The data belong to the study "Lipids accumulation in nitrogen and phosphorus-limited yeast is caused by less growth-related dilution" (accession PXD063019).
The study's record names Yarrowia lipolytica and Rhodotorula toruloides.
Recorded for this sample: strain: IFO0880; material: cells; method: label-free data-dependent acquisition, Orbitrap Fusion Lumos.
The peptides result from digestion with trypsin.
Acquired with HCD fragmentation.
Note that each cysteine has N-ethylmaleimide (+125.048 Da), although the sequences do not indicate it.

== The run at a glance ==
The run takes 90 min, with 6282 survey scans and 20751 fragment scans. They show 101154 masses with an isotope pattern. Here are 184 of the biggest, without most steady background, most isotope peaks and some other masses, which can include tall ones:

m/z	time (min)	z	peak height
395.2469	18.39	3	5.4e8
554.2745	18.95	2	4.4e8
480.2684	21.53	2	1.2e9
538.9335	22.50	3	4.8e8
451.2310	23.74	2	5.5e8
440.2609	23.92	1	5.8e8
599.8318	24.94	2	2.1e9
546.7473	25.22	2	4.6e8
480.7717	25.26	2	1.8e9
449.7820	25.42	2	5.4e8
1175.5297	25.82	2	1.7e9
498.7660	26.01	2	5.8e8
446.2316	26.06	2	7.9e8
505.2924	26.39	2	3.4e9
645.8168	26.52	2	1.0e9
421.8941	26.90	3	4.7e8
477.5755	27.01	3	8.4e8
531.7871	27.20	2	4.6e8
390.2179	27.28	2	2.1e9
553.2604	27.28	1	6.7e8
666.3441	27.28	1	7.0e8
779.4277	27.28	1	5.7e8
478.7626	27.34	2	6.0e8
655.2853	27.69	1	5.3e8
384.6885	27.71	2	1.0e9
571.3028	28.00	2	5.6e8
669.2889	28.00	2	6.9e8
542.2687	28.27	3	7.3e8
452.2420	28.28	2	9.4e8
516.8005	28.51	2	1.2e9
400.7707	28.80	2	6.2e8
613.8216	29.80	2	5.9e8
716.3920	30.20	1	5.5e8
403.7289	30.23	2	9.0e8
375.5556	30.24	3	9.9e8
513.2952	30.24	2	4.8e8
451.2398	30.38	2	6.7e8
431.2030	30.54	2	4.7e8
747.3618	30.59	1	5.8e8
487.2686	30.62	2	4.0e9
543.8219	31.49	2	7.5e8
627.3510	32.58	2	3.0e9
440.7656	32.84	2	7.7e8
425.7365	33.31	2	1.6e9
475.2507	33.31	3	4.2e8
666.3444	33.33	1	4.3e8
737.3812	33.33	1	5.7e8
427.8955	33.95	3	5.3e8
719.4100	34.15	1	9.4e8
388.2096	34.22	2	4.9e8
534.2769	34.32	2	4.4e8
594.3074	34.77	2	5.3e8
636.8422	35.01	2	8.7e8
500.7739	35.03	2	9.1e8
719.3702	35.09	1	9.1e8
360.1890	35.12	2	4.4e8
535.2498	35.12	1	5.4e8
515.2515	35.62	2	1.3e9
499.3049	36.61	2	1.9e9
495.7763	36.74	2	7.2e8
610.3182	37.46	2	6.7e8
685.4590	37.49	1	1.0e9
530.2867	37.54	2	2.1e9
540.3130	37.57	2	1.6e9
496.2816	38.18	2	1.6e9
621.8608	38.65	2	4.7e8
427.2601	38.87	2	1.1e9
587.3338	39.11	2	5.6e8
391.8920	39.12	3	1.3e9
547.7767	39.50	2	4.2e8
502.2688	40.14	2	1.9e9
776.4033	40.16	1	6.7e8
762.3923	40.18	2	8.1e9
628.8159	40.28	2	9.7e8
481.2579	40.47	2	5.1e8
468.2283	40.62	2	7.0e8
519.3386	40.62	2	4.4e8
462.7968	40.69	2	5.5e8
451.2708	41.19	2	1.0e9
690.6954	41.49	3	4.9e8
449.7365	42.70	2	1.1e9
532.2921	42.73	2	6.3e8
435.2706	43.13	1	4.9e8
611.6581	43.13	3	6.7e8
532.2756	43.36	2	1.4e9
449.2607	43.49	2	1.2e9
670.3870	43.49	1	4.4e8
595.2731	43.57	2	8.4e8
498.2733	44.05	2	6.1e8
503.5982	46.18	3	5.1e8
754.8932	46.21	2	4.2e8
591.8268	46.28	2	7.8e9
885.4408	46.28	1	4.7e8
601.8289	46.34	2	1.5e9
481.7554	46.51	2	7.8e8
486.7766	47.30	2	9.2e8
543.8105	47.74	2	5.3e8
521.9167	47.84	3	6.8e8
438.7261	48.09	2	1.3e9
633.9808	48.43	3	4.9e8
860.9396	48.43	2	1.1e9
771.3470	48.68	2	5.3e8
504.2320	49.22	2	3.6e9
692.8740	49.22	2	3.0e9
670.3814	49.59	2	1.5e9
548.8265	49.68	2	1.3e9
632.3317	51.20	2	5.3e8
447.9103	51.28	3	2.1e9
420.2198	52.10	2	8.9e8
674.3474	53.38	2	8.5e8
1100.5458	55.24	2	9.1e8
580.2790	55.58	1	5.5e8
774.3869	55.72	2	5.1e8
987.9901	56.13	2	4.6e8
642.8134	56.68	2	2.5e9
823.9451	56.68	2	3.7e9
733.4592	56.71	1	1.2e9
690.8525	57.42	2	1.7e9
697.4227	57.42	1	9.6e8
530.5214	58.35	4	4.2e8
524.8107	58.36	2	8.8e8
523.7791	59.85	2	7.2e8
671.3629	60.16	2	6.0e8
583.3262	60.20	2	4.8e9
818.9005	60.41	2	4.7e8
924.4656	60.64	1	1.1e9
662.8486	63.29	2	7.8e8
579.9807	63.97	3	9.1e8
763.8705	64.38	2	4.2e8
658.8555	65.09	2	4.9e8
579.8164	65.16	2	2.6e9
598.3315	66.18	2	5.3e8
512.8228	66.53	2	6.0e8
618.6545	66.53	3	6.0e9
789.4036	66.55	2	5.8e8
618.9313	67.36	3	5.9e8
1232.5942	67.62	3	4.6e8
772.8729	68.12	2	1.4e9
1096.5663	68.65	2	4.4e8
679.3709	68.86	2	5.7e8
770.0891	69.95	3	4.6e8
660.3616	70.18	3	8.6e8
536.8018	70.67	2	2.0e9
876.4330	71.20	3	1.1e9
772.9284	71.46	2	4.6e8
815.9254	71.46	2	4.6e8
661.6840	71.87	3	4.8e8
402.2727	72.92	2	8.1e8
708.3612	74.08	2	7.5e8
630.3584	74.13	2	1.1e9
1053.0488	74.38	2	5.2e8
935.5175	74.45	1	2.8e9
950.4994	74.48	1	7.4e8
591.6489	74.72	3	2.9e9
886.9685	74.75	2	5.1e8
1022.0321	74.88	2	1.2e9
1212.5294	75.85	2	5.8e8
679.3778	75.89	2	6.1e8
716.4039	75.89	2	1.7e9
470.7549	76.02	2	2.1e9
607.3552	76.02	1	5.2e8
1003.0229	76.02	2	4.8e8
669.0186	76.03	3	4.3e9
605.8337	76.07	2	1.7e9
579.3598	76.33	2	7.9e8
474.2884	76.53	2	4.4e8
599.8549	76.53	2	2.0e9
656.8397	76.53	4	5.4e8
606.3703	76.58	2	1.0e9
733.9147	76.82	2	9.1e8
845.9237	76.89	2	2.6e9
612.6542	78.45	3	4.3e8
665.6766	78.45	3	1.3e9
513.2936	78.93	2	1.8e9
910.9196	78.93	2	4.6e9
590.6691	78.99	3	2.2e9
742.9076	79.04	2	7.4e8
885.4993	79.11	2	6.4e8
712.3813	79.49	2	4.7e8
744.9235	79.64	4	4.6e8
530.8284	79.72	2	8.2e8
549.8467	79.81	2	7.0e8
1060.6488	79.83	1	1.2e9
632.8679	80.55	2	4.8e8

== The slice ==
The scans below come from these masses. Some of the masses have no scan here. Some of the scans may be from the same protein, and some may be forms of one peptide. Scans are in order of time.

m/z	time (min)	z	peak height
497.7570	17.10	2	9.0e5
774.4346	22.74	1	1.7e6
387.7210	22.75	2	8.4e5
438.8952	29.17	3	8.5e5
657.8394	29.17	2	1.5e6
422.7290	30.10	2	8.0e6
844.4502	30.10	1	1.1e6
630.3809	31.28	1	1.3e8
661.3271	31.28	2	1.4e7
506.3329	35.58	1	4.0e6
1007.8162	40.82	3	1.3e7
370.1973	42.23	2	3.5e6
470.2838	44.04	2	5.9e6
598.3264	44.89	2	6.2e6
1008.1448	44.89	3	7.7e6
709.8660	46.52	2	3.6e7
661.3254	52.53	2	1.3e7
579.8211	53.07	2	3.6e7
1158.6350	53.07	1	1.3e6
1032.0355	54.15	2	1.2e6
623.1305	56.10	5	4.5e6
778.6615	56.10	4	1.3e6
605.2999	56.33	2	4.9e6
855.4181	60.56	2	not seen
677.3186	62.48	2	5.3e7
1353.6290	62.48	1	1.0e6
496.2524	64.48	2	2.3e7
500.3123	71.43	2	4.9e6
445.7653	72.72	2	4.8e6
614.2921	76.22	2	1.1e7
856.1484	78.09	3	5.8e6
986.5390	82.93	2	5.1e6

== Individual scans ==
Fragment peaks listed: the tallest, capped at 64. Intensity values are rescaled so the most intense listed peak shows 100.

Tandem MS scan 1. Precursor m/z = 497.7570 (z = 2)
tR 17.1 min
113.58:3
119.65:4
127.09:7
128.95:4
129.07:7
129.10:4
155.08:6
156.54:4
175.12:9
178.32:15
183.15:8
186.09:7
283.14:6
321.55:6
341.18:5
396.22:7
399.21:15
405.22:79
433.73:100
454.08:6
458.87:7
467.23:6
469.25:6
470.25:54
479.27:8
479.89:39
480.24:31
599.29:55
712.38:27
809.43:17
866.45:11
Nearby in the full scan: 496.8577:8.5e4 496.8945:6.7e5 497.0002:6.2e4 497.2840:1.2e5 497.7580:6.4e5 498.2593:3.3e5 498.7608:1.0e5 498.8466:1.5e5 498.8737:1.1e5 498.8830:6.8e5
Leading candidate: GAGPLEASHR 0.99
Matched peaks: 127.09 (internal GP-CO), 129.07 (b2), 155.08 (internal GP), 175.12 (y1), 186.09 (b3), 283.14 (b4), 396.22 (b5), 399.21 (y3), 405.22 (y7(2+)), 433.73 (y8(2+)), 469.25 (y9(2+)), 470.25 (y4), 599.29 (y5), 712.38 (y6), 809.43 (y7), 866.45 (y8)

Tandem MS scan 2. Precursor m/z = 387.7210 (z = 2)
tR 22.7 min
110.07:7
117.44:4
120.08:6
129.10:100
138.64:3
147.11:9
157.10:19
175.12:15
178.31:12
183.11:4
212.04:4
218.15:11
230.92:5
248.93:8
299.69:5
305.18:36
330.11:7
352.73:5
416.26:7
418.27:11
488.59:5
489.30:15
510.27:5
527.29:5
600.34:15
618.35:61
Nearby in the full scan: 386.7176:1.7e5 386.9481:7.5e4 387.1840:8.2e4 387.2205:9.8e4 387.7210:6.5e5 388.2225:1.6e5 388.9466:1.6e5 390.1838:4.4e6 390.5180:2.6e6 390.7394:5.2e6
Leading candidate: GVEAISAK 0.98
Matched peaks: 129.10 (a2), 147.11 (y1), 157.10 (b2), 218.15 (y2), 305.18 (y3), 418.27 (y4), 489.30 (y5), 600.34 (y6-H2O), 618.35 (y6)

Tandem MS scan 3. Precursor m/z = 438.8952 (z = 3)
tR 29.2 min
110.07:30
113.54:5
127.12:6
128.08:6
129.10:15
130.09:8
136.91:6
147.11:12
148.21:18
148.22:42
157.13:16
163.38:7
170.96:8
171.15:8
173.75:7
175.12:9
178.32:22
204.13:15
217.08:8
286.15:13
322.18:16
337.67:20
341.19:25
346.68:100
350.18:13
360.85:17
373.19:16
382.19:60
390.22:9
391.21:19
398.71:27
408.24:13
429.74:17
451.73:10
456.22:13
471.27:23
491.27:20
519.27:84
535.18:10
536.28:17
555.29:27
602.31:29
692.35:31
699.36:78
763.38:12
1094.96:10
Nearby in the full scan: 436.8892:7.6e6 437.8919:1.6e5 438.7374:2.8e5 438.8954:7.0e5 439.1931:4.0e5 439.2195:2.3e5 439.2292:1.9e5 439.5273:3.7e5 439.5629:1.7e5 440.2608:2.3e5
Leading candidate: RFSQPPMAQPR 0.95
Matched peaks: 175.12 (y1), 350.18 (y6(2+)), 391.21 (b3), 398.71 (y7(2+)), 471.27 (y4), 491.27 (a4), 519.27 (b4), 602.31 (y5), 699.36 (y6)

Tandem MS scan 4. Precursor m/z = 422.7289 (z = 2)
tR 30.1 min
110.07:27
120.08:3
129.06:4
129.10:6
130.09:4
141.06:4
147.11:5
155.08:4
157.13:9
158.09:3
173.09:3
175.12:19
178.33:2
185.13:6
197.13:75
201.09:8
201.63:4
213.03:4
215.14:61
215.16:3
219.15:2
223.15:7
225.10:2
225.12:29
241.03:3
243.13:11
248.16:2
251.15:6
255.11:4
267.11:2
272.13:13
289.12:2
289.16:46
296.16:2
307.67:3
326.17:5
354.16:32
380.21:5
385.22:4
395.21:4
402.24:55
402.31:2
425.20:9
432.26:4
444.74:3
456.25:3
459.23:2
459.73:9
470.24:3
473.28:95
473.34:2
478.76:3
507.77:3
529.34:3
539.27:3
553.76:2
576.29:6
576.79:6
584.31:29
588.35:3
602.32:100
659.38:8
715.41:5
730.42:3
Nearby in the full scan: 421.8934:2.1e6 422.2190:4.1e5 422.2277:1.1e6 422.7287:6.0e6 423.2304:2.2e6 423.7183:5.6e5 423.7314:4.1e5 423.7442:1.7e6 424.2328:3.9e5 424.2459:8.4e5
Leading candidate: ELEALNR 0.99
Matched peaks: 157.13 (internal AL-CO), 158.09 (y1-NH3), 173.09 (internal EA-CO), 175.12 (y1), 185.13 (internal AL), 201.09 (internal EA), 215.14 (a2), 225.12 (b2-H2O), 243.13 (b2), 272.13 (y2-NH3), 289.16 (y2), 354.16 (b3-H2O), 385.22 (y3-NH3), 402.24 (y3), 425.20 (b4-H2O), 456.25 (y4-NH3), 473.28 (y4), 584.31 (y5-H2O), 602.32 (y5), 715.41 (y6)

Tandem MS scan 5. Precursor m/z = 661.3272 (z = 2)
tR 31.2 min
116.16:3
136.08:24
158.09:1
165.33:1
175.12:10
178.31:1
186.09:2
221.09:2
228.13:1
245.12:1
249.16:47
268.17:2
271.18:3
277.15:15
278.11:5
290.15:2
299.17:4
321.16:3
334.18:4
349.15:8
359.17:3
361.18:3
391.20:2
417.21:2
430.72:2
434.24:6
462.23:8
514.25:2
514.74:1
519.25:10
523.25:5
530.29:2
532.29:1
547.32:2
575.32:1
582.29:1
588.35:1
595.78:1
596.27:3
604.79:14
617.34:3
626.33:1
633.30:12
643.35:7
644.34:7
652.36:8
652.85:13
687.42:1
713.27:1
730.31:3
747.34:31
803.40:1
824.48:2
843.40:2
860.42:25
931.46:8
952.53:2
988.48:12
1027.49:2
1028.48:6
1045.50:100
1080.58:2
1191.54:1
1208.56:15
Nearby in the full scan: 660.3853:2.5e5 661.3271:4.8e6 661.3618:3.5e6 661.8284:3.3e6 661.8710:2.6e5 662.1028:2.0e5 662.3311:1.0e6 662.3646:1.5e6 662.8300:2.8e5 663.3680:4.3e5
Leading candidate: IYGGALNNGTADR 0.99
Matched peaks: 136.08 (immonium Y), 158.09 (y1-NH3), 175.12 (y1), 186.09 (internal GGA), 221.09 (internal YG), 228.13 (internal LN), 249.16 (a2), 277.15 (b2), 278.11 (internal YGG), 290.15 (y2), 299.17 (internal ALN), 334.18 (b3), 349.15 (internal YGGA), 361.18 (y3), 391.20 (b4), 430.72 (y8(2+)), 434.24 (a5), 462.23 (b5), 514.25 (y11-H2O(2+)), 514.74 (y11-NH3(2+)), 519.25 (y5), 523.25 (y11(2+)), 547.32 (a6), 575.32 (b6), 595.78 (y12-H2O(2+)), 596.27 (y12-NH3(2+)), 604.79 (y12(2+)), 633.30 (y6), 730.31 (y7-NH3), 747.34 (y7), 803.40 (b8), 843.40 (b9-NH3), 860.42 (b9), 931.46 (y9), 988.48 (y10), 1027.49 (y11-H2O), 1028.48 (y11-NH3), 1045.50 (y11), 1191.54 (y12-NH3), 1208.56 (y12)

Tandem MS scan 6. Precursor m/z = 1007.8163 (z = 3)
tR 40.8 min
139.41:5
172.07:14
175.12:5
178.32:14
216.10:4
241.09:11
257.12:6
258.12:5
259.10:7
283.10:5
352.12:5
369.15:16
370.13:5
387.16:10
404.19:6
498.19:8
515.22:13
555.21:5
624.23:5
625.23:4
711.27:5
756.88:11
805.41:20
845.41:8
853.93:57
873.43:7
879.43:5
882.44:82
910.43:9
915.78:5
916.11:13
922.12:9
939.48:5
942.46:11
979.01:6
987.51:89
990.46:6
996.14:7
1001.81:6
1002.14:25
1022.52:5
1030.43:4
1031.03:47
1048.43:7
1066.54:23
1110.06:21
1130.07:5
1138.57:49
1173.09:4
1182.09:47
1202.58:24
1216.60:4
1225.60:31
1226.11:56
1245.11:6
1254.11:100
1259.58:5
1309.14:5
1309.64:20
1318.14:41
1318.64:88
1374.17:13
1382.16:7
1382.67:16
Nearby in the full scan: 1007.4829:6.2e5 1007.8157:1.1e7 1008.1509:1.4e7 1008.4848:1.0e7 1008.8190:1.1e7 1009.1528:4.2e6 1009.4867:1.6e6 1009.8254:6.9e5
Leading candidate: NGSQQGSSGSASPIGPPPGRPYPSSGPPSASR 0.99
Matched peaks: 172.07 (b2), 175.12 (y1), 216.10 (internal SQ), 241.09 (b3-H2O), 257.12 (internal QQ), 259.10 (b3), 369.15 (b4-H2O), 370.13 (b4-NH3), 387.16 (b4), 498.19 (b5-NH3), 515.22 (b5), 555.21 (b6-NH3), 756.88 (y15(2+)), 805.41 (y16(2+)), 845.41 (y9), 853.93 (y17(2+)), 882.44 (y18(2+)), 910.43 (b20(2+)), 942.46 (y10), 987.51 (y20(2+)), 1001.81 (p-H2O(3+)), 1002.14 (p-NH3(3+)), 1022.52 (y21-NH3(2+)), 1031.03 (y21(2+)), 1048.43 (b12), 1066.54 (y22(2+)), 1110.06 (y23(2+)), 1130.07 (y24-NH3(2+)), 1138.57 (y24(2+)), 1173.09 (y25-H2O(2+)), 1182.09 (y25(2+)), 1202.58 (y12), 1216.60 (y26-H2O(2+)), 1225.60 (y26(2+)), 1226.11 (y26(2+) 13C), 1245.11 (y27-H2O(2+)), 1254.11 (y27(2+)), 1309.14 (y28-H2O(2+)), 1309.64 (y28-NH3(2+)), 1318.14 (y28(2+)), 1318.64 (y28(2+) 13C), 1382.16 (y29(2+)), 1382.67 (y29(2+) 13C)

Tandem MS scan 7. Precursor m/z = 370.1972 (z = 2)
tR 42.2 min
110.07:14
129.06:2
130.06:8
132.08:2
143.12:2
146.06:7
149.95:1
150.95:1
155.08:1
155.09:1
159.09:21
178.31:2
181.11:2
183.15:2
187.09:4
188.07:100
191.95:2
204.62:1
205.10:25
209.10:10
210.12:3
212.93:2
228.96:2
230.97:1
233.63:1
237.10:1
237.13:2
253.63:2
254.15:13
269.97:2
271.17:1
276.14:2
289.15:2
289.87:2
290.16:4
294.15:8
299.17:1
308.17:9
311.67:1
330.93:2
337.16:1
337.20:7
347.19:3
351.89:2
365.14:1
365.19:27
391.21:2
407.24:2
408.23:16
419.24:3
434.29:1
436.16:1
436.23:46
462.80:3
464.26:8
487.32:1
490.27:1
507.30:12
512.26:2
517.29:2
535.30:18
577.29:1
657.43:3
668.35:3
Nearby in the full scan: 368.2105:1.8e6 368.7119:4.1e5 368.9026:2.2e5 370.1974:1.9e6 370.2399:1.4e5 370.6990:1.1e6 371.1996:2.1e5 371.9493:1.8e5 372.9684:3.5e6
Leading candidate: none found

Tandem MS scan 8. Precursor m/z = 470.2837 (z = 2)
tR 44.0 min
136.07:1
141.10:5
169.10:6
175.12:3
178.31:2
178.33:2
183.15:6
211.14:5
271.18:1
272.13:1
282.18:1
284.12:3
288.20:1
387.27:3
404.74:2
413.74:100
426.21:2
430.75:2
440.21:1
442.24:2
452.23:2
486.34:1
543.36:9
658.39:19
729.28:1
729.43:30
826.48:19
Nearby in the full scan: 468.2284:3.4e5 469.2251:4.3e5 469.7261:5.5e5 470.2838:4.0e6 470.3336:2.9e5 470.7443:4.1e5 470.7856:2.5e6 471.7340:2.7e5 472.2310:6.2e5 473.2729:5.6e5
Leading candidate: IPADGVVIR 0.99
Matched peaks: 141.10 (internal PA-CO), 169.10 (internal PA), 175.12 (y1), 183.15 (a2), 211.14 (b2), 271.18 (y2-NH3), 282.18 (b3), 284.12 (internal PAD), 288.20 (y2), 387.27 (y3), 404.74 (y8-H2O(2+)), 413.74 (y8(2+)), 440.21 (internal PADGV), 486.34 (y4), 543.36 (y5), 658.39 (y6), 729.43 (y7), 826.48 (y8)

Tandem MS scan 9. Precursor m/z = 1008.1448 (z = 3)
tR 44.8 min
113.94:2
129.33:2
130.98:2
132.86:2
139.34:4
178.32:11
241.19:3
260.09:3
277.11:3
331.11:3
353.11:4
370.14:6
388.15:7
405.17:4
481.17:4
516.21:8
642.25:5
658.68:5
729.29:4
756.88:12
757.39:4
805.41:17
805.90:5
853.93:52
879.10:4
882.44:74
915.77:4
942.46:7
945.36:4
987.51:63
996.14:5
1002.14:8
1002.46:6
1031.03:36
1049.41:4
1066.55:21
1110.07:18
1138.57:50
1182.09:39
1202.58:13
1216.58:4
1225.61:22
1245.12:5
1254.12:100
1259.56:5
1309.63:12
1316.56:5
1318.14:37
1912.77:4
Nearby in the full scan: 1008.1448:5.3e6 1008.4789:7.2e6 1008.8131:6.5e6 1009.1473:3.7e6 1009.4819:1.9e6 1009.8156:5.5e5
Against scan 6, this peptide measures about 0.99 Da heavier. Shared peaks include that scan's y21(2+), y22(2+), y23(2+), y24(2+), y25(2+), y26(2+), y27(2+) and y28(2+). Shifted by that mass: that scan's b3 to 260.09, b4 to 388.15, b5 to 516.21, b12 to 1049.41.
Leading candidate: N(deam)GSQQGSSGSASPIGPPPGRPYPSSGPPSASR 0.98
Matched peaks: 260.09 (b3), 370.14 (b4-H2O), 388.15 (b4), 516.21 (b5), 642.25 (b7-H2O), 756.88 (y15(2+)), 805.41 (y16(2+)), 853.93 (y17(2+)), 882.44 (y18(2+)), 942.46 (y10), 945.36 (b11-NH3), 987.51 (y20(2+)), 1002.14 (p-H2O(3+)), 1031.03 (y21(2+)), 1049.41 (b12), 1066.55 (y22(2+)), 1110.07 (y23(2+)), 1138.57 (y24(2+)), 1182.09 (y25(2+)), 1202.58 (y12), 1225.61 (y26(2+)), 1245.12 (y27-H2O(2+)), 1254.12 (y27(2+)), 1259.56 (b14), 1309.63 (y28-NH3(2+)), 1316.56 (b15), 1318.14 (y28(2+))

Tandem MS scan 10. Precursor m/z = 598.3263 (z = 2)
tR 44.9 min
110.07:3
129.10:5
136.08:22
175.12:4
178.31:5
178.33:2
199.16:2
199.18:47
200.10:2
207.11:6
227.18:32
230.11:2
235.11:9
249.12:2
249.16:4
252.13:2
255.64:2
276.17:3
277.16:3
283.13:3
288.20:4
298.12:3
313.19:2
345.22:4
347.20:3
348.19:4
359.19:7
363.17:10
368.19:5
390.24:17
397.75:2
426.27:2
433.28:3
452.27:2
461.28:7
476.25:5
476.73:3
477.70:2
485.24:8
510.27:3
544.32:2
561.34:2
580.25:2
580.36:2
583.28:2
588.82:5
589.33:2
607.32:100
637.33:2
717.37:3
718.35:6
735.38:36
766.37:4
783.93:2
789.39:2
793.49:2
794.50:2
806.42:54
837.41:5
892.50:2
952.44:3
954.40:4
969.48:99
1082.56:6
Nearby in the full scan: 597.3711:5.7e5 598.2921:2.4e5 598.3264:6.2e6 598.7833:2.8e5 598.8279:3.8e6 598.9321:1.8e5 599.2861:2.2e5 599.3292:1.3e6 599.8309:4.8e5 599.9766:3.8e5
Leading candidate: LLYAQPYATR 0.99
Matched peaks: 136.08 (immonium Y), 175.12 (y1), 199.18 (a2), 200.10 (internal AQ), 207.11 (internal YA-CO), 227.18 (b2), 235.11 (internal YA), 249.16 (internal LY-CO), 276.17 (y2), 277.16 (internal LY), 347.20 (y3), 348.19 (internal LYA), 359.19 (y6-H2O(2+)), 363.17 (internal YAQ), 368.19 (y6(2+)), 390.24 (b3), 433.28 (a4), 461.28 (b4), 476.25 (internal LYAQ), 476.73 (y8-NH3(2+)), 485.24 (y8(2+)), 510.27 (y4), 589.33 (b5), 607.32 (y5), 717.37 (y6-H2O), 718.35 (y6-NH3), 735.38 (y6), 789.39 (y7-NH3), 806.42 (y7), 969.48 (y8), 1082.56 (y9)

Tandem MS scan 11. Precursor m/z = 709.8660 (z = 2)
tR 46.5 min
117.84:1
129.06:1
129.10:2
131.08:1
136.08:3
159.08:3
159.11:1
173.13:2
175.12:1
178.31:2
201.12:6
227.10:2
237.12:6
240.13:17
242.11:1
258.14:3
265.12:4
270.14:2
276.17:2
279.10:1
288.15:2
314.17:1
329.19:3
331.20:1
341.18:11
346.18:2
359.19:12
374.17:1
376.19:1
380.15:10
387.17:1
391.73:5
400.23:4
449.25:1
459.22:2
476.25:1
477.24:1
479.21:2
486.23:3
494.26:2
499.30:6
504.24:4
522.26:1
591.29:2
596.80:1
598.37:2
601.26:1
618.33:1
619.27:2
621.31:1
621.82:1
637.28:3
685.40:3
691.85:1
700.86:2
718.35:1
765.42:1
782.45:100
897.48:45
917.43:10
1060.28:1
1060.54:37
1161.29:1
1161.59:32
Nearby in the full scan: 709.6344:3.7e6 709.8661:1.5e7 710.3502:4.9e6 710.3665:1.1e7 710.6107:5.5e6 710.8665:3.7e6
Leading candidate: ASVTYDPSVVAGPR 0.99
Matched peaks: 131.08 (a2), 136.08 (immonium Y), 159.08 (b2), 173.13 (internal VT-CO), 175.12 (y1), 201.12 (internal VT), 237.12 (internal TY-CO), 240.13 (b3-H2O), 258.14 (b3), 265.12 (internal TY), 270.14 (internal SVT-H2O), 279.10 (internal YD), 288.15 (internal SVT), 329.19 (y3), 331.20 (a4), 341.18 (b4-H2O), 359.19 (b4), 380.15 (internal TYD), 391.73 (y8(2+)), 400.23 (y4), 449.25 (y9(2+)), 479.21 (internal VTYD), 494.26 (a5), 499.30 (y5), 504.24 (b5-H2O), 522.26 (b5), 598.37 (y6), 619.27 (b6-H2O), 621.82 (y12-H2O(2+)), 637.28 (b6), 685.40 (y7), 700.86 (p-H2O(2+)), 765.42 (y8-NH3), 782.45 (y8), 897.48 (y9), 1060.54 (y10), 1161.59 (y11)

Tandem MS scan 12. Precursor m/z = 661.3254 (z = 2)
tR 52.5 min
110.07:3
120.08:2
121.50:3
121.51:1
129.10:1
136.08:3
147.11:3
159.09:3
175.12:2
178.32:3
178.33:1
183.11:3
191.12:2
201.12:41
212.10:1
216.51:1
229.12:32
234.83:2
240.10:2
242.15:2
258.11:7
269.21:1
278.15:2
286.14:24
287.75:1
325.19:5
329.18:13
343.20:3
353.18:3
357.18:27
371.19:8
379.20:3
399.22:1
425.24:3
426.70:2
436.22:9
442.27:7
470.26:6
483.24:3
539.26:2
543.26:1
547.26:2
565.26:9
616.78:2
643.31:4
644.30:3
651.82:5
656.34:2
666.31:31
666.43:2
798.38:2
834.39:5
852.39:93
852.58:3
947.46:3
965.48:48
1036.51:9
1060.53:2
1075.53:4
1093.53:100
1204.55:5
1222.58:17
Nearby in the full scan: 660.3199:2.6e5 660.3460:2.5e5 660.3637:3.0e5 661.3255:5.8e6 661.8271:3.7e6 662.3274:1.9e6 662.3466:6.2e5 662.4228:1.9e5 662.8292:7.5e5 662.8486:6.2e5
Leading candidate: VEGAIWTEGTMK 0.99
Matched peaks: 129.10 (y1-H2O), 147.11 (y1), 159.09 (immonium W), 201.12 (a2), 229.12 (b2), 240.10 (internal EGA-H2O), 242.15 (internal GAI), 258.11 (internal EGA), 278.15 (y2), 286.14 (b3), 329.18 (a4), 357.18 (b4), 371.19 (internal EGAI), 379.20 (y3), 426.70 (y7(2+)), 436.22 (y4), 442.27 (a5), 470.26 (b5), 483.24 (y8(2+)), 547.26 (y5-H2O), 565.26 (y5), 656.34 (b6), 666.31 (y6), 834.39 (y7-H2O), 852.39 (y7), 947.46 (y8-H2O), 965.48 (y8), 1036.51 (y9), 1075.53 (y10-H2O), 1093.53 (y10), 1222.58 (y11)

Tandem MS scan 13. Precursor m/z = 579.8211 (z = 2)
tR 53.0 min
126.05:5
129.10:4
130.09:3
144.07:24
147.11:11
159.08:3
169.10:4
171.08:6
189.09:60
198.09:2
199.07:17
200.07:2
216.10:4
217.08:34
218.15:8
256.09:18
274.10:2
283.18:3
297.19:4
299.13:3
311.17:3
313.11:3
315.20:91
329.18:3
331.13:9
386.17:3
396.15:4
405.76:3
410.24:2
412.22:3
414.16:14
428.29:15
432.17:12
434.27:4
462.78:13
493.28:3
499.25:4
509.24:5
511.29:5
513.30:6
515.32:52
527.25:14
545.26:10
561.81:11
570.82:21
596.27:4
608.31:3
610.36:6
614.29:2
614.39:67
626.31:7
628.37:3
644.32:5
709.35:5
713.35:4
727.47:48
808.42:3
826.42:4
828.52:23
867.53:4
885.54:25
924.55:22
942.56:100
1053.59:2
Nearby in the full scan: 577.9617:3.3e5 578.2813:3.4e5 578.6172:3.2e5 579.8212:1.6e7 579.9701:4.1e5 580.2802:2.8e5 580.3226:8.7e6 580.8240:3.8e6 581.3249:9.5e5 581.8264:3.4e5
Leading candidate: DTGGTLVSLPAK 0.99
Matched peaks: 129.10 (y1-H2O), 130.09 (y1-NH3), 147.11 (y1), 159.08 (internal TG), 169.10 (internal PA), 189.09 (a2), 198.09 (internal TGG-H2O), 199.07 (b2-H2O), 216.10 (internal TGG), 217.08 (b2), 218.15 (y2), 256.09 (b3-H2O), 274.10 (b3), 297.19 (y3-H2O), 313.11 (b4-H2O), 315.20 (y3), 329.18 (internal GGTL), 331.13 (b4), 405.76 (y8-H2O(2+)), 414.16 (b5-H2O), 428.29 (y4), 432.17 (b5), 434.27 (y9-H2O(2+)), 462.78 (y10-H2O(2+)), 513.30 (y11-H2O(2+)), 515.32 (y5), 527.25 (b6-H2O), 545.26 (b6), 570.82 (p-H2O(2+)), 614.39 (y6), 626.31 (b7-H2O), 644.32 (b7), 713.35 (b8-H2O), 727.47 (y7), 826.42 (b9-H2O), 828.52 (y8), 867.53 (y9-H2O), 885.54 (y9), 924.55 (y10-H2O), 942.56 (y10)

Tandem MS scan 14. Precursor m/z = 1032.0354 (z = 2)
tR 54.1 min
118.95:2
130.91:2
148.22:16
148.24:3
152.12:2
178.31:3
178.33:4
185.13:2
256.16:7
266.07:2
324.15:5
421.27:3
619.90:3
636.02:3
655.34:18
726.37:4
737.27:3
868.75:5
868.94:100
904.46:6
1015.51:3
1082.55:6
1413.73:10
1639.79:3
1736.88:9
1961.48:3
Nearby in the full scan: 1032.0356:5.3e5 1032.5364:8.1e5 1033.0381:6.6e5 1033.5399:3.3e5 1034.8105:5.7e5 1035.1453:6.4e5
Leading candidate: ALAAPPEPSTLTSTAPPAGEGK 0.90
Matched peaks: 185.13 (b2), 256.16 (b3), 324.15 (internal PPE), 655.34 (y7), 726.37 (y8), 868.94 (y18(2+)), 904.46 (y19(2+)), 1015.51 (y11), 1413.73 (y15), 1639.79 (y17), 1736.88 (y18)

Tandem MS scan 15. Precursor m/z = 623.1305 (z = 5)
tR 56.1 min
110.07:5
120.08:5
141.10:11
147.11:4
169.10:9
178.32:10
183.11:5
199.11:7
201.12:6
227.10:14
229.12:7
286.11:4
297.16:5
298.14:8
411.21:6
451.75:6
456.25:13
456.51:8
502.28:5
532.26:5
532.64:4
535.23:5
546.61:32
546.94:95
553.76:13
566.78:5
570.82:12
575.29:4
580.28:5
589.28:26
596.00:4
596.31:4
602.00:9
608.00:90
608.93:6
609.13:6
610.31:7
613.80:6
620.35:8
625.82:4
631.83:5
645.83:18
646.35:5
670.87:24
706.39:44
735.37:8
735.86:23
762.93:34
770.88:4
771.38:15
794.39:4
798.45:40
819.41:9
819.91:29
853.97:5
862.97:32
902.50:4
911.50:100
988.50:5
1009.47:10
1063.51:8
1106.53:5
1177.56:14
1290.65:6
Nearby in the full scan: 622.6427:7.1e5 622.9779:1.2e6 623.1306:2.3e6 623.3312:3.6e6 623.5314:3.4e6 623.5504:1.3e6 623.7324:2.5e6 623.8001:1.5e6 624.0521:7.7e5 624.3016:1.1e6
Leading candidate: APASIHSVEGGGNLPEALATVHTQTTQLRR 0.90
Matched peaks: 110.07 (immonium H), 141.10 (a2), 169.10 (b2), 183.11 (internal SI-H2O), 199.11 (internal PE-CO), 201.12 (internal SI), 227.10 (internal PE), 229.12 (internal VE), 286.11 (internal GGGN), 298.14 (internal PEA), 502.28 (y8(2+)), 532.26 (b12(2+)), 532.64 (y14(3+)), 570.82 (y9(2+)), 580.28 (b13-H2O(2+)), 589.28 (b13(2+)), 608.00 (y16(3+)), 608.93 (y29(5+)), 609.13 (y29(5+) 13C), 620.35 (y10(2+)), 645.83 (b14(2+)), 670.87 (y11(2+)), 706.39 (y12(2+)), 762.93 (y13(2+)), 794.39 (b17(2+)), 798.45 (y14(2+)), 853.97 (y15-H2O(2+)), 862.97 (y15(2+)), 902.50 (y16-H2O(2+)), 911.50 (y16(2+)), 1063.51 (b12), 1177.56 (b13), 1290.65 (b14)

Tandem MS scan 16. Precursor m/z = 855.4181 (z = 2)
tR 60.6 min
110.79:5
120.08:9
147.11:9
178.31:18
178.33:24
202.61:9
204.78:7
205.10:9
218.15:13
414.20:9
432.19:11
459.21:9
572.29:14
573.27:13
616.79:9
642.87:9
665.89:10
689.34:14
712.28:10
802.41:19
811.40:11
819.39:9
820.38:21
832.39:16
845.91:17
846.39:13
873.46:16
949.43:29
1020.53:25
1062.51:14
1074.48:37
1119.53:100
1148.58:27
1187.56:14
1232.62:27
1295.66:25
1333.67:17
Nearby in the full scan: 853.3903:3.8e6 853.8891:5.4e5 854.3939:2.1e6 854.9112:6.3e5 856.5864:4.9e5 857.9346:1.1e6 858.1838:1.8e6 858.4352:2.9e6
Leading candidate: SPTQFQFALNSAGANR isolated at M+1 0.80
Matched peaks: 120.08 (immonium F), 414.20 (b4), 689.34 (b6), 802.41 (y8), 811.40 (y15(2+)), 819.39 (b7-NH3), 820.38 (b7-NH3 13C), 845.91 (p-H2O(2+)), 873.46 (y9), 1020.53 (b9), 1148.58 (y11), 1295.66 (y12)

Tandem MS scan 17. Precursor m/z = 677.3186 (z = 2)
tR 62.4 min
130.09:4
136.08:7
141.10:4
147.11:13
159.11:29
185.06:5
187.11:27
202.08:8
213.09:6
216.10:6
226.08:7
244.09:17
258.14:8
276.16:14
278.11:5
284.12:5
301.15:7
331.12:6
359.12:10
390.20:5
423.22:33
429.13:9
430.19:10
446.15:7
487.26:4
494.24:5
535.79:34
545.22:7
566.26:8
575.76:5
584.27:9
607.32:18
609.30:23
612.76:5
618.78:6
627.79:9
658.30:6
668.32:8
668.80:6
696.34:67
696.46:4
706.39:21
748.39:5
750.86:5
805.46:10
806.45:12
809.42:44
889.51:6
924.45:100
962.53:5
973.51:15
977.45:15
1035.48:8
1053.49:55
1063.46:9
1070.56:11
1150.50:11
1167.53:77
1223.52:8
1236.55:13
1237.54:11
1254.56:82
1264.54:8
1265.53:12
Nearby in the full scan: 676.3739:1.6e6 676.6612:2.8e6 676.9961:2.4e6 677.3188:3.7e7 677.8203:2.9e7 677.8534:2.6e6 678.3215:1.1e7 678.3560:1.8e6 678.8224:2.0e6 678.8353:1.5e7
Leading candidate: VSNEDLSWFEK 0.99
Matched peaks: 130.09 (y1-NH3), 147.11 (y1), 159.11 (a2), 187.11 (b2), 202.08 (internal SN), 216.10 (internal NE-CO), 226.08 (internal NE-H2O), 244.09 (internal NE), 258.14 (y2-H2O), 276.16 (y2), 284.12 (b3-NH3), 301.15 (b3), 331.12 (internal SNE), 359.12 (internal NED), 423.22 (y3), 430.19 (b4), 446.15 (internal SNED), 545.22 (b5), 575.76 (y9-NH3(2+)), 584.27 (y9(2+)), 609.30 (y4), 618.78 (y10-H2O(2+)), 627.79 (y10(2+)), 658.30 (b6), 668.32 (p-H2O(2+)), 668.80 (p-NH3(2+)), 696.34 (y5), 809.42 (y6), 924.45 (y7), 1035.48 (y8-H2O), 1053.49 (y8), 1150.50 (y9-NH3), 1167.53 (y9), 1236.55 (y10-H2O), 1237.54 (y10-NH3), 1254.56 (y10)

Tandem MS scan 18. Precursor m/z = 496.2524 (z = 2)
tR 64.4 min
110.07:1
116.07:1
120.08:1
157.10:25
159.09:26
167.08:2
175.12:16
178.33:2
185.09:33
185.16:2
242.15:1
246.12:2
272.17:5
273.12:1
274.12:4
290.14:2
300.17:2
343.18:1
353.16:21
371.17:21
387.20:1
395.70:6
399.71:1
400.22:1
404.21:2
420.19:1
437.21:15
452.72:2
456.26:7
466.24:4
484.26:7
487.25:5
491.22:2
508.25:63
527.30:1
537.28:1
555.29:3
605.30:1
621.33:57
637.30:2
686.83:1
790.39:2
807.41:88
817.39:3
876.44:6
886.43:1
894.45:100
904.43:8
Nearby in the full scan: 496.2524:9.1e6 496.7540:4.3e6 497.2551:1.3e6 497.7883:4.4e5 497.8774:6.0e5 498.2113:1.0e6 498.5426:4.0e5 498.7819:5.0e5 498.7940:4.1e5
Leading candidate: PSWLAFDR 0.99
Matched peaks: 120.08 (immonium F), 157.10 (a2), 159.09 (immonium W), 167.08 (b2-H2O), 175.12 (y1), 185.09 (b2), 246.12 (internal SW-CO), 272.17 (internal WL-CO), 273.12 (y2-NH3), 274.12 (internal SW), 290.14 (y2), 300.17 (internal WL), 343.18 (a3), 353.16 (b3-H2O), 371.17 (b3), 387.20 (internal SWL), 395.70 (y6-NH3(2+)), 404.21 (y6(2+)), 420.19 (y3-NH3), 437.21 (y3), 456.26 (a4), 466.24 (b4-H2O), 484.26 (b4), 487.25 (p-H2O(2+)), 491.22 (y4-NH3), 508.25 (y4), 527.30 (a5), 537.28 (b5-H2O), 555.29 (b5), 621.33 (y5), 790.39 (y6-NH3), 807.41 (y6), 817.39 (b7), 876.44 (y7-H2O), 894.45 (y7)

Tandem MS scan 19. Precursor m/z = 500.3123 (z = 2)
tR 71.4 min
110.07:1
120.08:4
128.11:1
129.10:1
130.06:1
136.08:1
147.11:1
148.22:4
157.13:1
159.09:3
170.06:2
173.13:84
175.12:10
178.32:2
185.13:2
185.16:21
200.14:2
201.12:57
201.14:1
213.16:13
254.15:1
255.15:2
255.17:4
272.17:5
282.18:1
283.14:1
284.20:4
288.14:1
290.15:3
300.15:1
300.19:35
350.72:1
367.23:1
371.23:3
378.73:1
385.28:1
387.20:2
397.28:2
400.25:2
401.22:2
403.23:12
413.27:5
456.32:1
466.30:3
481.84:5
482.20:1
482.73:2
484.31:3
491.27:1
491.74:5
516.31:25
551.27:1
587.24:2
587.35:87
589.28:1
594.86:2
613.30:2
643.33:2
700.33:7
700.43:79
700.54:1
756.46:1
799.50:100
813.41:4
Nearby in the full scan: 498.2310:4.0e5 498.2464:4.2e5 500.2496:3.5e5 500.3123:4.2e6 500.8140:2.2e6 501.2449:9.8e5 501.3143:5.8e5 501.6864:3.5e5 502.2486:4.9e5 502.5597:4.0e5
Leading candidate: SIVIALIDR 0.99
Matched peaks: 157.13 (internal IA-CO), 173.13 (a2), 175.12 (y1), 185.13 (internal IA), 185.16 (internal IV-CO), 201.12 (b2), 213.16 (internal IV), 282.18 (b3-H2O), 284.20 (internal VIA), 290.15 (y2), 300.19 (b3), 350.72 (y6(2+)), 397.28 (internal IVIA), 400.25 (y7(2+)), 403.23 (y3), 413.27 (b4), 456.32 (a5), 466.30 (b5-H2O), 484.31 (b5), 516.31 (y4), 587.35 (y5), 700.43 (y6), 799.50 (y7)

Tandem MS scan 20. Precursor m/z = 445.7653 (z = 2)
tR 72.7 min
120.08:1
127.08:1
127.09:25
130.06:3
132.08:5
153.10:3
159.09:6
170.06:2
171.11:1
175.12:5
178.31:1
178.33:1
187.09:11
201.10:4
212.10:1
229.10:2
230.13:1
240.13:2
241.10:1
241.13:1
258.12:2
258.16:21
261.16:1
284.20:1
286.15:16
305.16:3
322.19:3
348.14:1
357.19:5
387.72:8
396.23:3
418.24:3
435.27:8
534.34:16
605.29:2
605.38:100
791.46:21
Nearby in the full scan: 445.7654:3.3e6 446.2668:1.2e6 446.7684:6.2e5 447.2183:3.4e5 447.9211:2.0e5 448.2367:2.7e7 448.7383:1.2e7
Leading candidate: VWAVLFR 0.99
Matched peaks: 120.08 (immonium F), 159.09 (immonium W), 171.11 (internal AV), 175.12 (y1), 230.13 (internal WA-CO), 258.12 (internal WA), 258.16 (a2), 261.16 (internal LF), 284.20 (internal AVL), 286.15 (b2), 305.16 (y2-NH3), 322.19 (y2), 357.19 (b3), 387.72 (y6-NH3(2+)), 396.23 (y6(2+)), 418.24 (y3-NH3), 435.27 (y3), 534.34 (y4), 605.38 (y5), 791.46 (y6)

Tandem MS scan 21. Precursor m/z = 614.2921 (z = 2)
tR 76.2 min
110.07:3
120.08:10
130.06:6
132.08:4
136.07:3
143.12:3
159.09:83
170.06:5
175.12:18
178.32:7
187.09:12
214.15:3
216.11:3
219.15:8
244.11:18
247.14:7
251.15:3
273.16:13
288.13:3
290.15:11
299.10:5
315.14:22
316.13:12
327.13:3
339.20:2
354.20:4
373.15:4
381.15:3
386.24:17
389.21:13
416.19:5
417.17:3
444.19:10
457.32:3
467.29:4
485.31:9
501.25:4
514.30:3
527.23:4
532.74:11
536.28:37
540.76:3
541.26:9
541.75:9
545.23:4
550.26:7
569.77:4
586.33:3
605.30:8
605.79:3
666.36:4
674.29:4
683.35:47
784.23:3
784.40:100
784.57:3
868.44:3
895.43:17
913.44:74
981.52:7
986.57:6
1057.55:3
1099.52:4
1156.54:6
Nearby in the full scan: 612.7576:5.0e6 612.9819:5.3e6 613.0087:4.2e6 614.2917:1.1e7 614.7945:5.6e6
Leading candidate: AGWETFFVDR 0.99
Matched peaks: 120.08 (immonium F), 159.09 (immonium W), 175.12 (y1), 216.11 (internal GW-CO), 219.15 (internal FV-CO), 244.11 (internal GW), 247.14 (internal FV), 288.13 (internal WE-CO), 290.15 (y2), 315.14 (b3), 316.13 (internal WE), 373.15 (internal GWE), 389.21 (y3), 416.19 (a4), 417.17 (internal WET), 444.19 (b4), 527.23 (b5-H2O), 536.28 (y4), 541.26 (y8-H2O(2+)), 541.75 (y8-NH3(2+)), 545.23 (b5), 550.26 (y8(2+)), 569.77 (y9-H2O(2+)), 674.29 (b6-H2O), 683.35 (y5), 784.40 (y6), 895.43 (y7-H2O), 913.44 (y7), 1099.52 (y8), 1156.54 (y9)

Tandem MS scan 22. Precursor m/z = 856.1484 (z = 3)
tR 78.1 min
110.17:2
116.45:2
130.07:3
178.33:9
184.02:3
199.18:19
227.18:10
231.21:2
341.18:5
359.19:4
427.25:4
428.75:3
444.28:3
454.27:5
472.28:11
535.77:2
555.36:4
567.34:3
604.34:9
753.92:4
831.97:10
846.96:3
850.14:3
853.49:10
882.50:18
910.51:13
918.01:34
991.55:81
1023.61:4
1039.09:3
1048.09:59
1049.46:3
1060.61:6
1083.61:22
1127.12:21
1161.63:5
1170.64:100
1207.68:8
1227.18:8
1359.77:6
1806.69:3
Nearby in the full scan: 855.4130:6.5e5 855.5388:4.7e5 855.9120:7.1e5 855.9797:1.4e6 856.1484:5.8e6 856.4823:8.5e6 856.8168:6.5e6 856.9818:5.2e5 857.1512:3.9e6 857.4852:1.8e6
Leading candidate: ILSSAIFATRPTTPSLGPNSPLLGR 0.99
Matched peaks: 199.18 (a2), 227.18 (b2), 359.19 (internal LSSA), 427.25 (y8(2+)), 444.28 (a5), 454.27 (b5-H2O), 472.28 (b5), 555.36 (y5), 604.34 (y12(2+)), 753.92 (y15(2+)), 831.97 (y16(2+)), 853.49 (y8), 882.50 (y17(2+)), 910.51 (y9), 918.01 (y18(2+)), 991.55 (y19(2+)), 1039.09 (y20-H2O(2+)), 1048.09 (y20(2+)), 1060.61 (b10), 1083.61 (y21(2+)), 1127.12 (y22(2+)), 1161.63 (y23-H2O(2+)), 1170.64 (y23(2+)), 1207.68 (y12), 1227.18 (y24(2+)), 1359.77 (b13)

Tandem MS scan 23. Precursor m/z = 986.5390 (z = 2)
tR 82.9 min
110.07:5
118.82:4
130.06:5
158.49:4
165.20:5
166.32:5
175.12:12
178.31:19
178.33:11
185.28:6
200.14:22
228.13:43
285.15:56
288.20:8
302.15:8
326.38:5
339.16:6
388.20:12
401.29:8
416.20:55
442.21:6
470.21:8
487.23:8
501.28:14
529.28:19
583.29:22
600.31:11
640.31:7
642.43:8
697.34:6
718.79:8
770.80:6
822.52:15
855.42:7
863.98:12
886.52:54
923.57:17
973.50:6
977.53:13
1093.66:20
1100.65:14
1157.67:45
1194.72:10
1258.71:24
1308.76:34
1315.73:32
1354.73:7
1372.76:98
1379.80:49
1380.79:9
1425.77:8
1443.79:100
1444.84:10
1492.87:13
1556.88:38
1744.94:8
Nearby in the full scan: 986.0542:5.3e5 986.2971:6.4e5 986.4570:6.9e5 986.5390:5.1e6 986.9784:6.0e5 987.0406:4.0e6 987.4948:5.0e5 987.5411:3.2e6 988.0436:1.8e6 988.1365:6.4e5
Leading candidate: NIGMIAGGTGITPM(ox)LQIIR 0.99
Matched peaks: 175.12 (y1), 200.14 (a2), 228.13 (b2), 285.15 (b3), 288.20 (y2), 302.15 (internal IGM), 388.20 (a4), 401.29 (y3), 416.20 (b4), 501.28 (a5), 529.28 (b5), 583.29 (b6-NH3), 600.31 (b6), 640.31 (b7-NH3), 642.43 (y5), 886.52 (y7), 923.57 (y8-CH4SO), 977.53 (p-H2O(2+)), 1093.66 (y10-CH4SO), 1100.65 (y9), 1157.67 (y10), 1194.72 (y11-CH4SO), 1258.71 (y11), 1308.76 (y13-CH4SO), 1315.73 (y12), 1354.73 (y13-H2O), 1372.76 (y13), 1379.80 (y14-CH4SO), 1425.77 (y14-H2O), 1443.79 (y14), 1492.87 (y15-CH4SO), 1556.88 (y15), 1744.94 (y17)

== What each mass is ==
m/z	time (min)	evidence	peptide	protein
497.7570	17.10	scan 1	GAGPLEASHR	P-type Cu(+) transporter (A0A0K3CLA1)
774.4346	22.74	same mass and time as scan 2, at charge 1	GVEAISAK	Vacuolar protein sorting-associated protein 35 (A0A0K3CT53)
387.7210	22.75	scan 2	GVEAISAK	Vacuolar protein sorting-associated protein 35 (A0A0K3CT53)
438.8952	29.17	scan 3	RFSQPPMAQPR	BY PROTMAP: gi|472588504|gb|EMS25976.1| CCR4-NOT transcriptional complex subunit CAF120 [Rhodosporidium toruloides NP11] gi|647396296|emb|CDR38336.1| RHTO0S03e08394g1_1 [Rhodosporidium toruloides] (A0A0K3C835)
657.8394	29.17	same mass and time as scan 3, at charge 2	RFSQPPMAQPR	BY PROTMAP: gi|472588504|gb|EMS25976.1| CCR4-NOT transcriptional complex subunit CAF120 [Rhodosporidium toruloides NP11] gi|647396296|emb|CDR38336.1| RHTO0S03e08394g1_1 [Rhodosporidium toruloides] (A0A0K3C835)
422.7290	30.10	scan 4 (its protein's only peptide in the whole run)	ELEALNR	BY PROTMAP: gi|472587189|gb|EMS24688.1| plasma membrane SNARE protein [Rhodosporidium toruloides NP11] gi|647394624|emb|CDR35856.1| RHTO0S01e08702g1_1 [Rhodosporidium toruloides] (A0A0K3C999) (rests on one peptide)
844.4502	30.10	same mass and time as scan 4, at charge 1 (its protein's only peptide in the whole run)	ELEALNR	BY PROTMAP: gi|472587189|gb|EMS24688.1| plasma membrane SNARE protein [Rhodosporidium toruloides NP11] gi|647394624|emb|CDR35856.1| RHTO0S01e08702g1_1 [Rhodosporidium toruloides] (A0A0K3C999) (rests on one peptide)
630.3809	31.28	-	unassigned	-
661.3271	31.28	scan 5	IYGGALNNGTADR	BY PROTMAP: gi|472580555|gb|EMS18347.1| carboxylesterase type B [Rhodosporidium toruloides NP11] gi|647401877|emb|CDR48232.1| RHTO0S16e04104g1_1 [Rhodosporidium toruloides] (A0A0K3CCQ5)
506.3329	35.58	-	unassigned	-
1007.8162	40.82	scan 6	NGSQQGSSGSASPIGPPPGRPYPSSGPPSASR	BY PROTMAP: gi|472588504|gb|EMS25976.1| CCR4-NOT transcriptional complex subunit CAF120 [Rhodosporidium toruloides NP11] gi|647396296|emb|CDR38336.1| RHTO0S03e08394g1_1 [Rhodosporidium toruloides] (A0A0K3C835)
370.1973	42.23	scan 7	unassigned	-
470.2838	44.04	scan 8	IPADGVVIR	P-type Cu(+) transporter (A0A0K3CLA1)
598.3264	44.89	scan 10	LLYAQPYATR	Vacuolar protein sorting-associated protein 35 (A0A0K3CT53)
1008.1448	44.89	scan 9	N(deam)GSQQGSSGSASPIGPPPGRPYPSSGPPSASR	BY PROTMAP: gi|472588504|gb|EMS25976.1| CCR4-NOT transcriptional complex subunit CAF120 [Rhodosporidium toruloides NP11] gi|647396296|emb|CDR38336.1| RHTO0S03e08394g1_1 [Rhodosporidium toruloides] (A0A0K3C835)
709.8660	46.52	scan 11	ASVTYDPSVVAGPR	P-type Cu(+) transporter (A0A0K3CLA1)
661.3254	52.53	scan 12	VEGAIWTEGTMK	BY PROTMAP: gi|472580555|gb|EMS18347.1| carboxylesterase type B [Rhodosporidium toruloides NP11] gi|647401877|emb|CDR48232.1| RHTO0S16e04104g1_1 [Rhodosporidium toruloides] (A0A0K3CCQ5)
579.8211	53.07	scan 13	DTGGTLVSLPAK	BY PROTMAP: gi|472588504|gb|EMS25976.1| CCR4-NOT transcriptional complex subunit CAF120 [Rhodosporidium toruloides NP11] gi|647396296|emb|CDR38336.1| RHTO0S03e08394g1_1 [Rhodosporidium toruloides] (A0A0K3C835)
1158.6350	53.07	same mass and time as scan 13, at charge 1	DTGGTLVSLPAK	BY PROTMAP: gi|472588504|gb|EMS25976.1| CCR4-NOT transcriptional complex subunit CAF120 [Rhodosporidium toruloides NP11] gi|647396296|emb|CDR38336.1| RHTO0S03e08394g1_1 [Rhodosporidium toruloides] (A0A0K3C835)
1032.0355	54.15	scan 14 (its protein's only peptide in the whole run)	ALAAPPEPSTLTSTAPPAGEGK	RED-like N-terminal domain-containing protein (A0A0K3CBE8) (rests on one peptide)
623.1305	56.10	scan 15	APASIHSVEGGGNLPEALATVHTQTTQLRR	Vacuolar protein sorting-associated protein 35 (A0A0K3CT53)
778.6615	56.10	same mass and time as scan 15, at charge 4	APASIHSVEGGGNLPEALATVHTQTTQLRR	Vacuolar protein sorting-associated protein 35 (A0A0K3CT53)
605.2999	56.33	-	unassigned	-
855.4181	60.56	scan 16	SPTQFQFALNSAGANR isolated at M+1 (uncertain)	BY PROTMAP: gi|472588504|gb|EMS25976.1| CCR4-NOT transcriptional complex subunit CAF120 [Rhodosporidium toruloides NP11] gi|647396296|emb|CDR38336.1| RHTO0S03e08394g1_1 [Rhodosporidium toruloides] (A0A0K3C835), if the peptide is right
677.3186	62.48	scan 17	VSNEDLSWFEK	BY PROTMAP: gi|472580555|gb|EMS18347.1| carboxylesterase type B [Rhodosporidium toruloides NP11] gi|647401877|emb|CDR48232.1| RHTO0S16e04104g1_1 [Rhodosporidium toruloides] (A0A0K3CCQ5)
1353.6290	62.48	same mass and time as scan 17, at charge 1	VSNEDLSWFEK	BY PROTMAP: gi|472580555|gb|EMS18347.1| carboxylesterase type B [Rhodosporidium toruloides NP11] gi|647401877|emb|CDR48232.1| RHTO0S16e04104g1_1 [Rhodosporidium toruloides] (A0A0K3CCQ5)
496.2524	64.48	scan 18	PSWLAFDR	BY PROTMAP: gi|472580555|gb|EMS18347.1| carboxylesterase type B [Rhodosporidium toruloides NP11] gi|647401877|emb|CDR48232.1| RHTO0S16e04104g1_1 [Rhodosporidium toruloides] (A0A0K3CCQ5)
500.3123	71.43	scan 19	SIVIALIDR	Vacuolar protein sorting-associated protein 35 (A0A0K3CT53)
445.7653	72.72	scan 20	VWAVLFR	BY PROTMAP: gi|472588504|gb|EMS25976.1| CCR4-NOT transcriptional complex subunit CAF120 [Rhodosporidium toruloides NP11] gi|647396296|emb|CDR38336.1| RHTO0S03e08394g1_1 [Rhodosporidium toruloides] (A0A0K3C835)
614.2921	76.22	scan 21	AGWETFFVDR	P-type Cu(+) transporter (A0A0K3CLA1)
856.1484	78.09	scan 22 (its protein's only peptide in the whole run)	ILSSAIFATRPTTPSLGPNSPLLGR	BY PROTMAP: gi|472585658|gb|EMS23209.1| Ras GTPase-activating protein [Rhodosporidium toruloides NP11] gi|647400654|emb|CDR46321.1| RHTO0S12e02960g1_1 [Rhodosporidium toruloides] (A0A0K3CQH9) (rests on one peptide)
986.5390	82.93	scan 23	NIGMIAGGTGITPM(ox)LQIIR	NADH-cytochrome b5 reductase (A0A0K3CBS1)

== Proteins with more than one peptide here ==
- Scans 1, 8, 11 and 21: 4 peptides of P-type Cu(+) transporter (FGENESH: predicted gene_7.222, A0A0K3CLA1). These scans cover residues 165-178, 399-407, 564-573 and 959-968 of its 1030 residues.
- Scans 2, 10, 15 and 19: 4 peptides of Vacuolar protein sorting-associated protein 35 (FGENESH: predicted gene_13.82, A0A0K3CT53). These scans cover residues 2-31, 294-302, 518-527 and 878-885 of its 1001 residues.
- Scans 3, 6, 9, 13 and 20: 4 peptides of BY PROTMAP: gi|472588504|gb|EMS25976.1| CCR4-NOT transcriptional complex subunit CAF120 [Rhodosporidium toruloides NP11] gi|647396296|emb|CDR38336.1| RHTO0S03e08394g1_1 [Rhodosporidium toruloides] (FGENESH: predicted gene_1.521, A0A0K3C835). These scans cover residues 71-102, 350-356, 609-619 and 1325-1336 of its 1606 residues. Scan 16 may belong here too.
- Scans 5, 12, 17 and 18: 4 peptides of BY PROTMAP: gi|472580555|gb|EMS18347.1| carboxylesterase type B [Rhodosporidium toruloides NP11] gi|647401877|emb|CDR48232.1| RHTO0S16e04104g1_1 [Rhodosporidium toruloides] (FGENESH: predicted gene_6.322, A0A0K3CCQ5). These scans cover residues 132-144, 320-331, 515-522 and 526-536 of its 560 residues.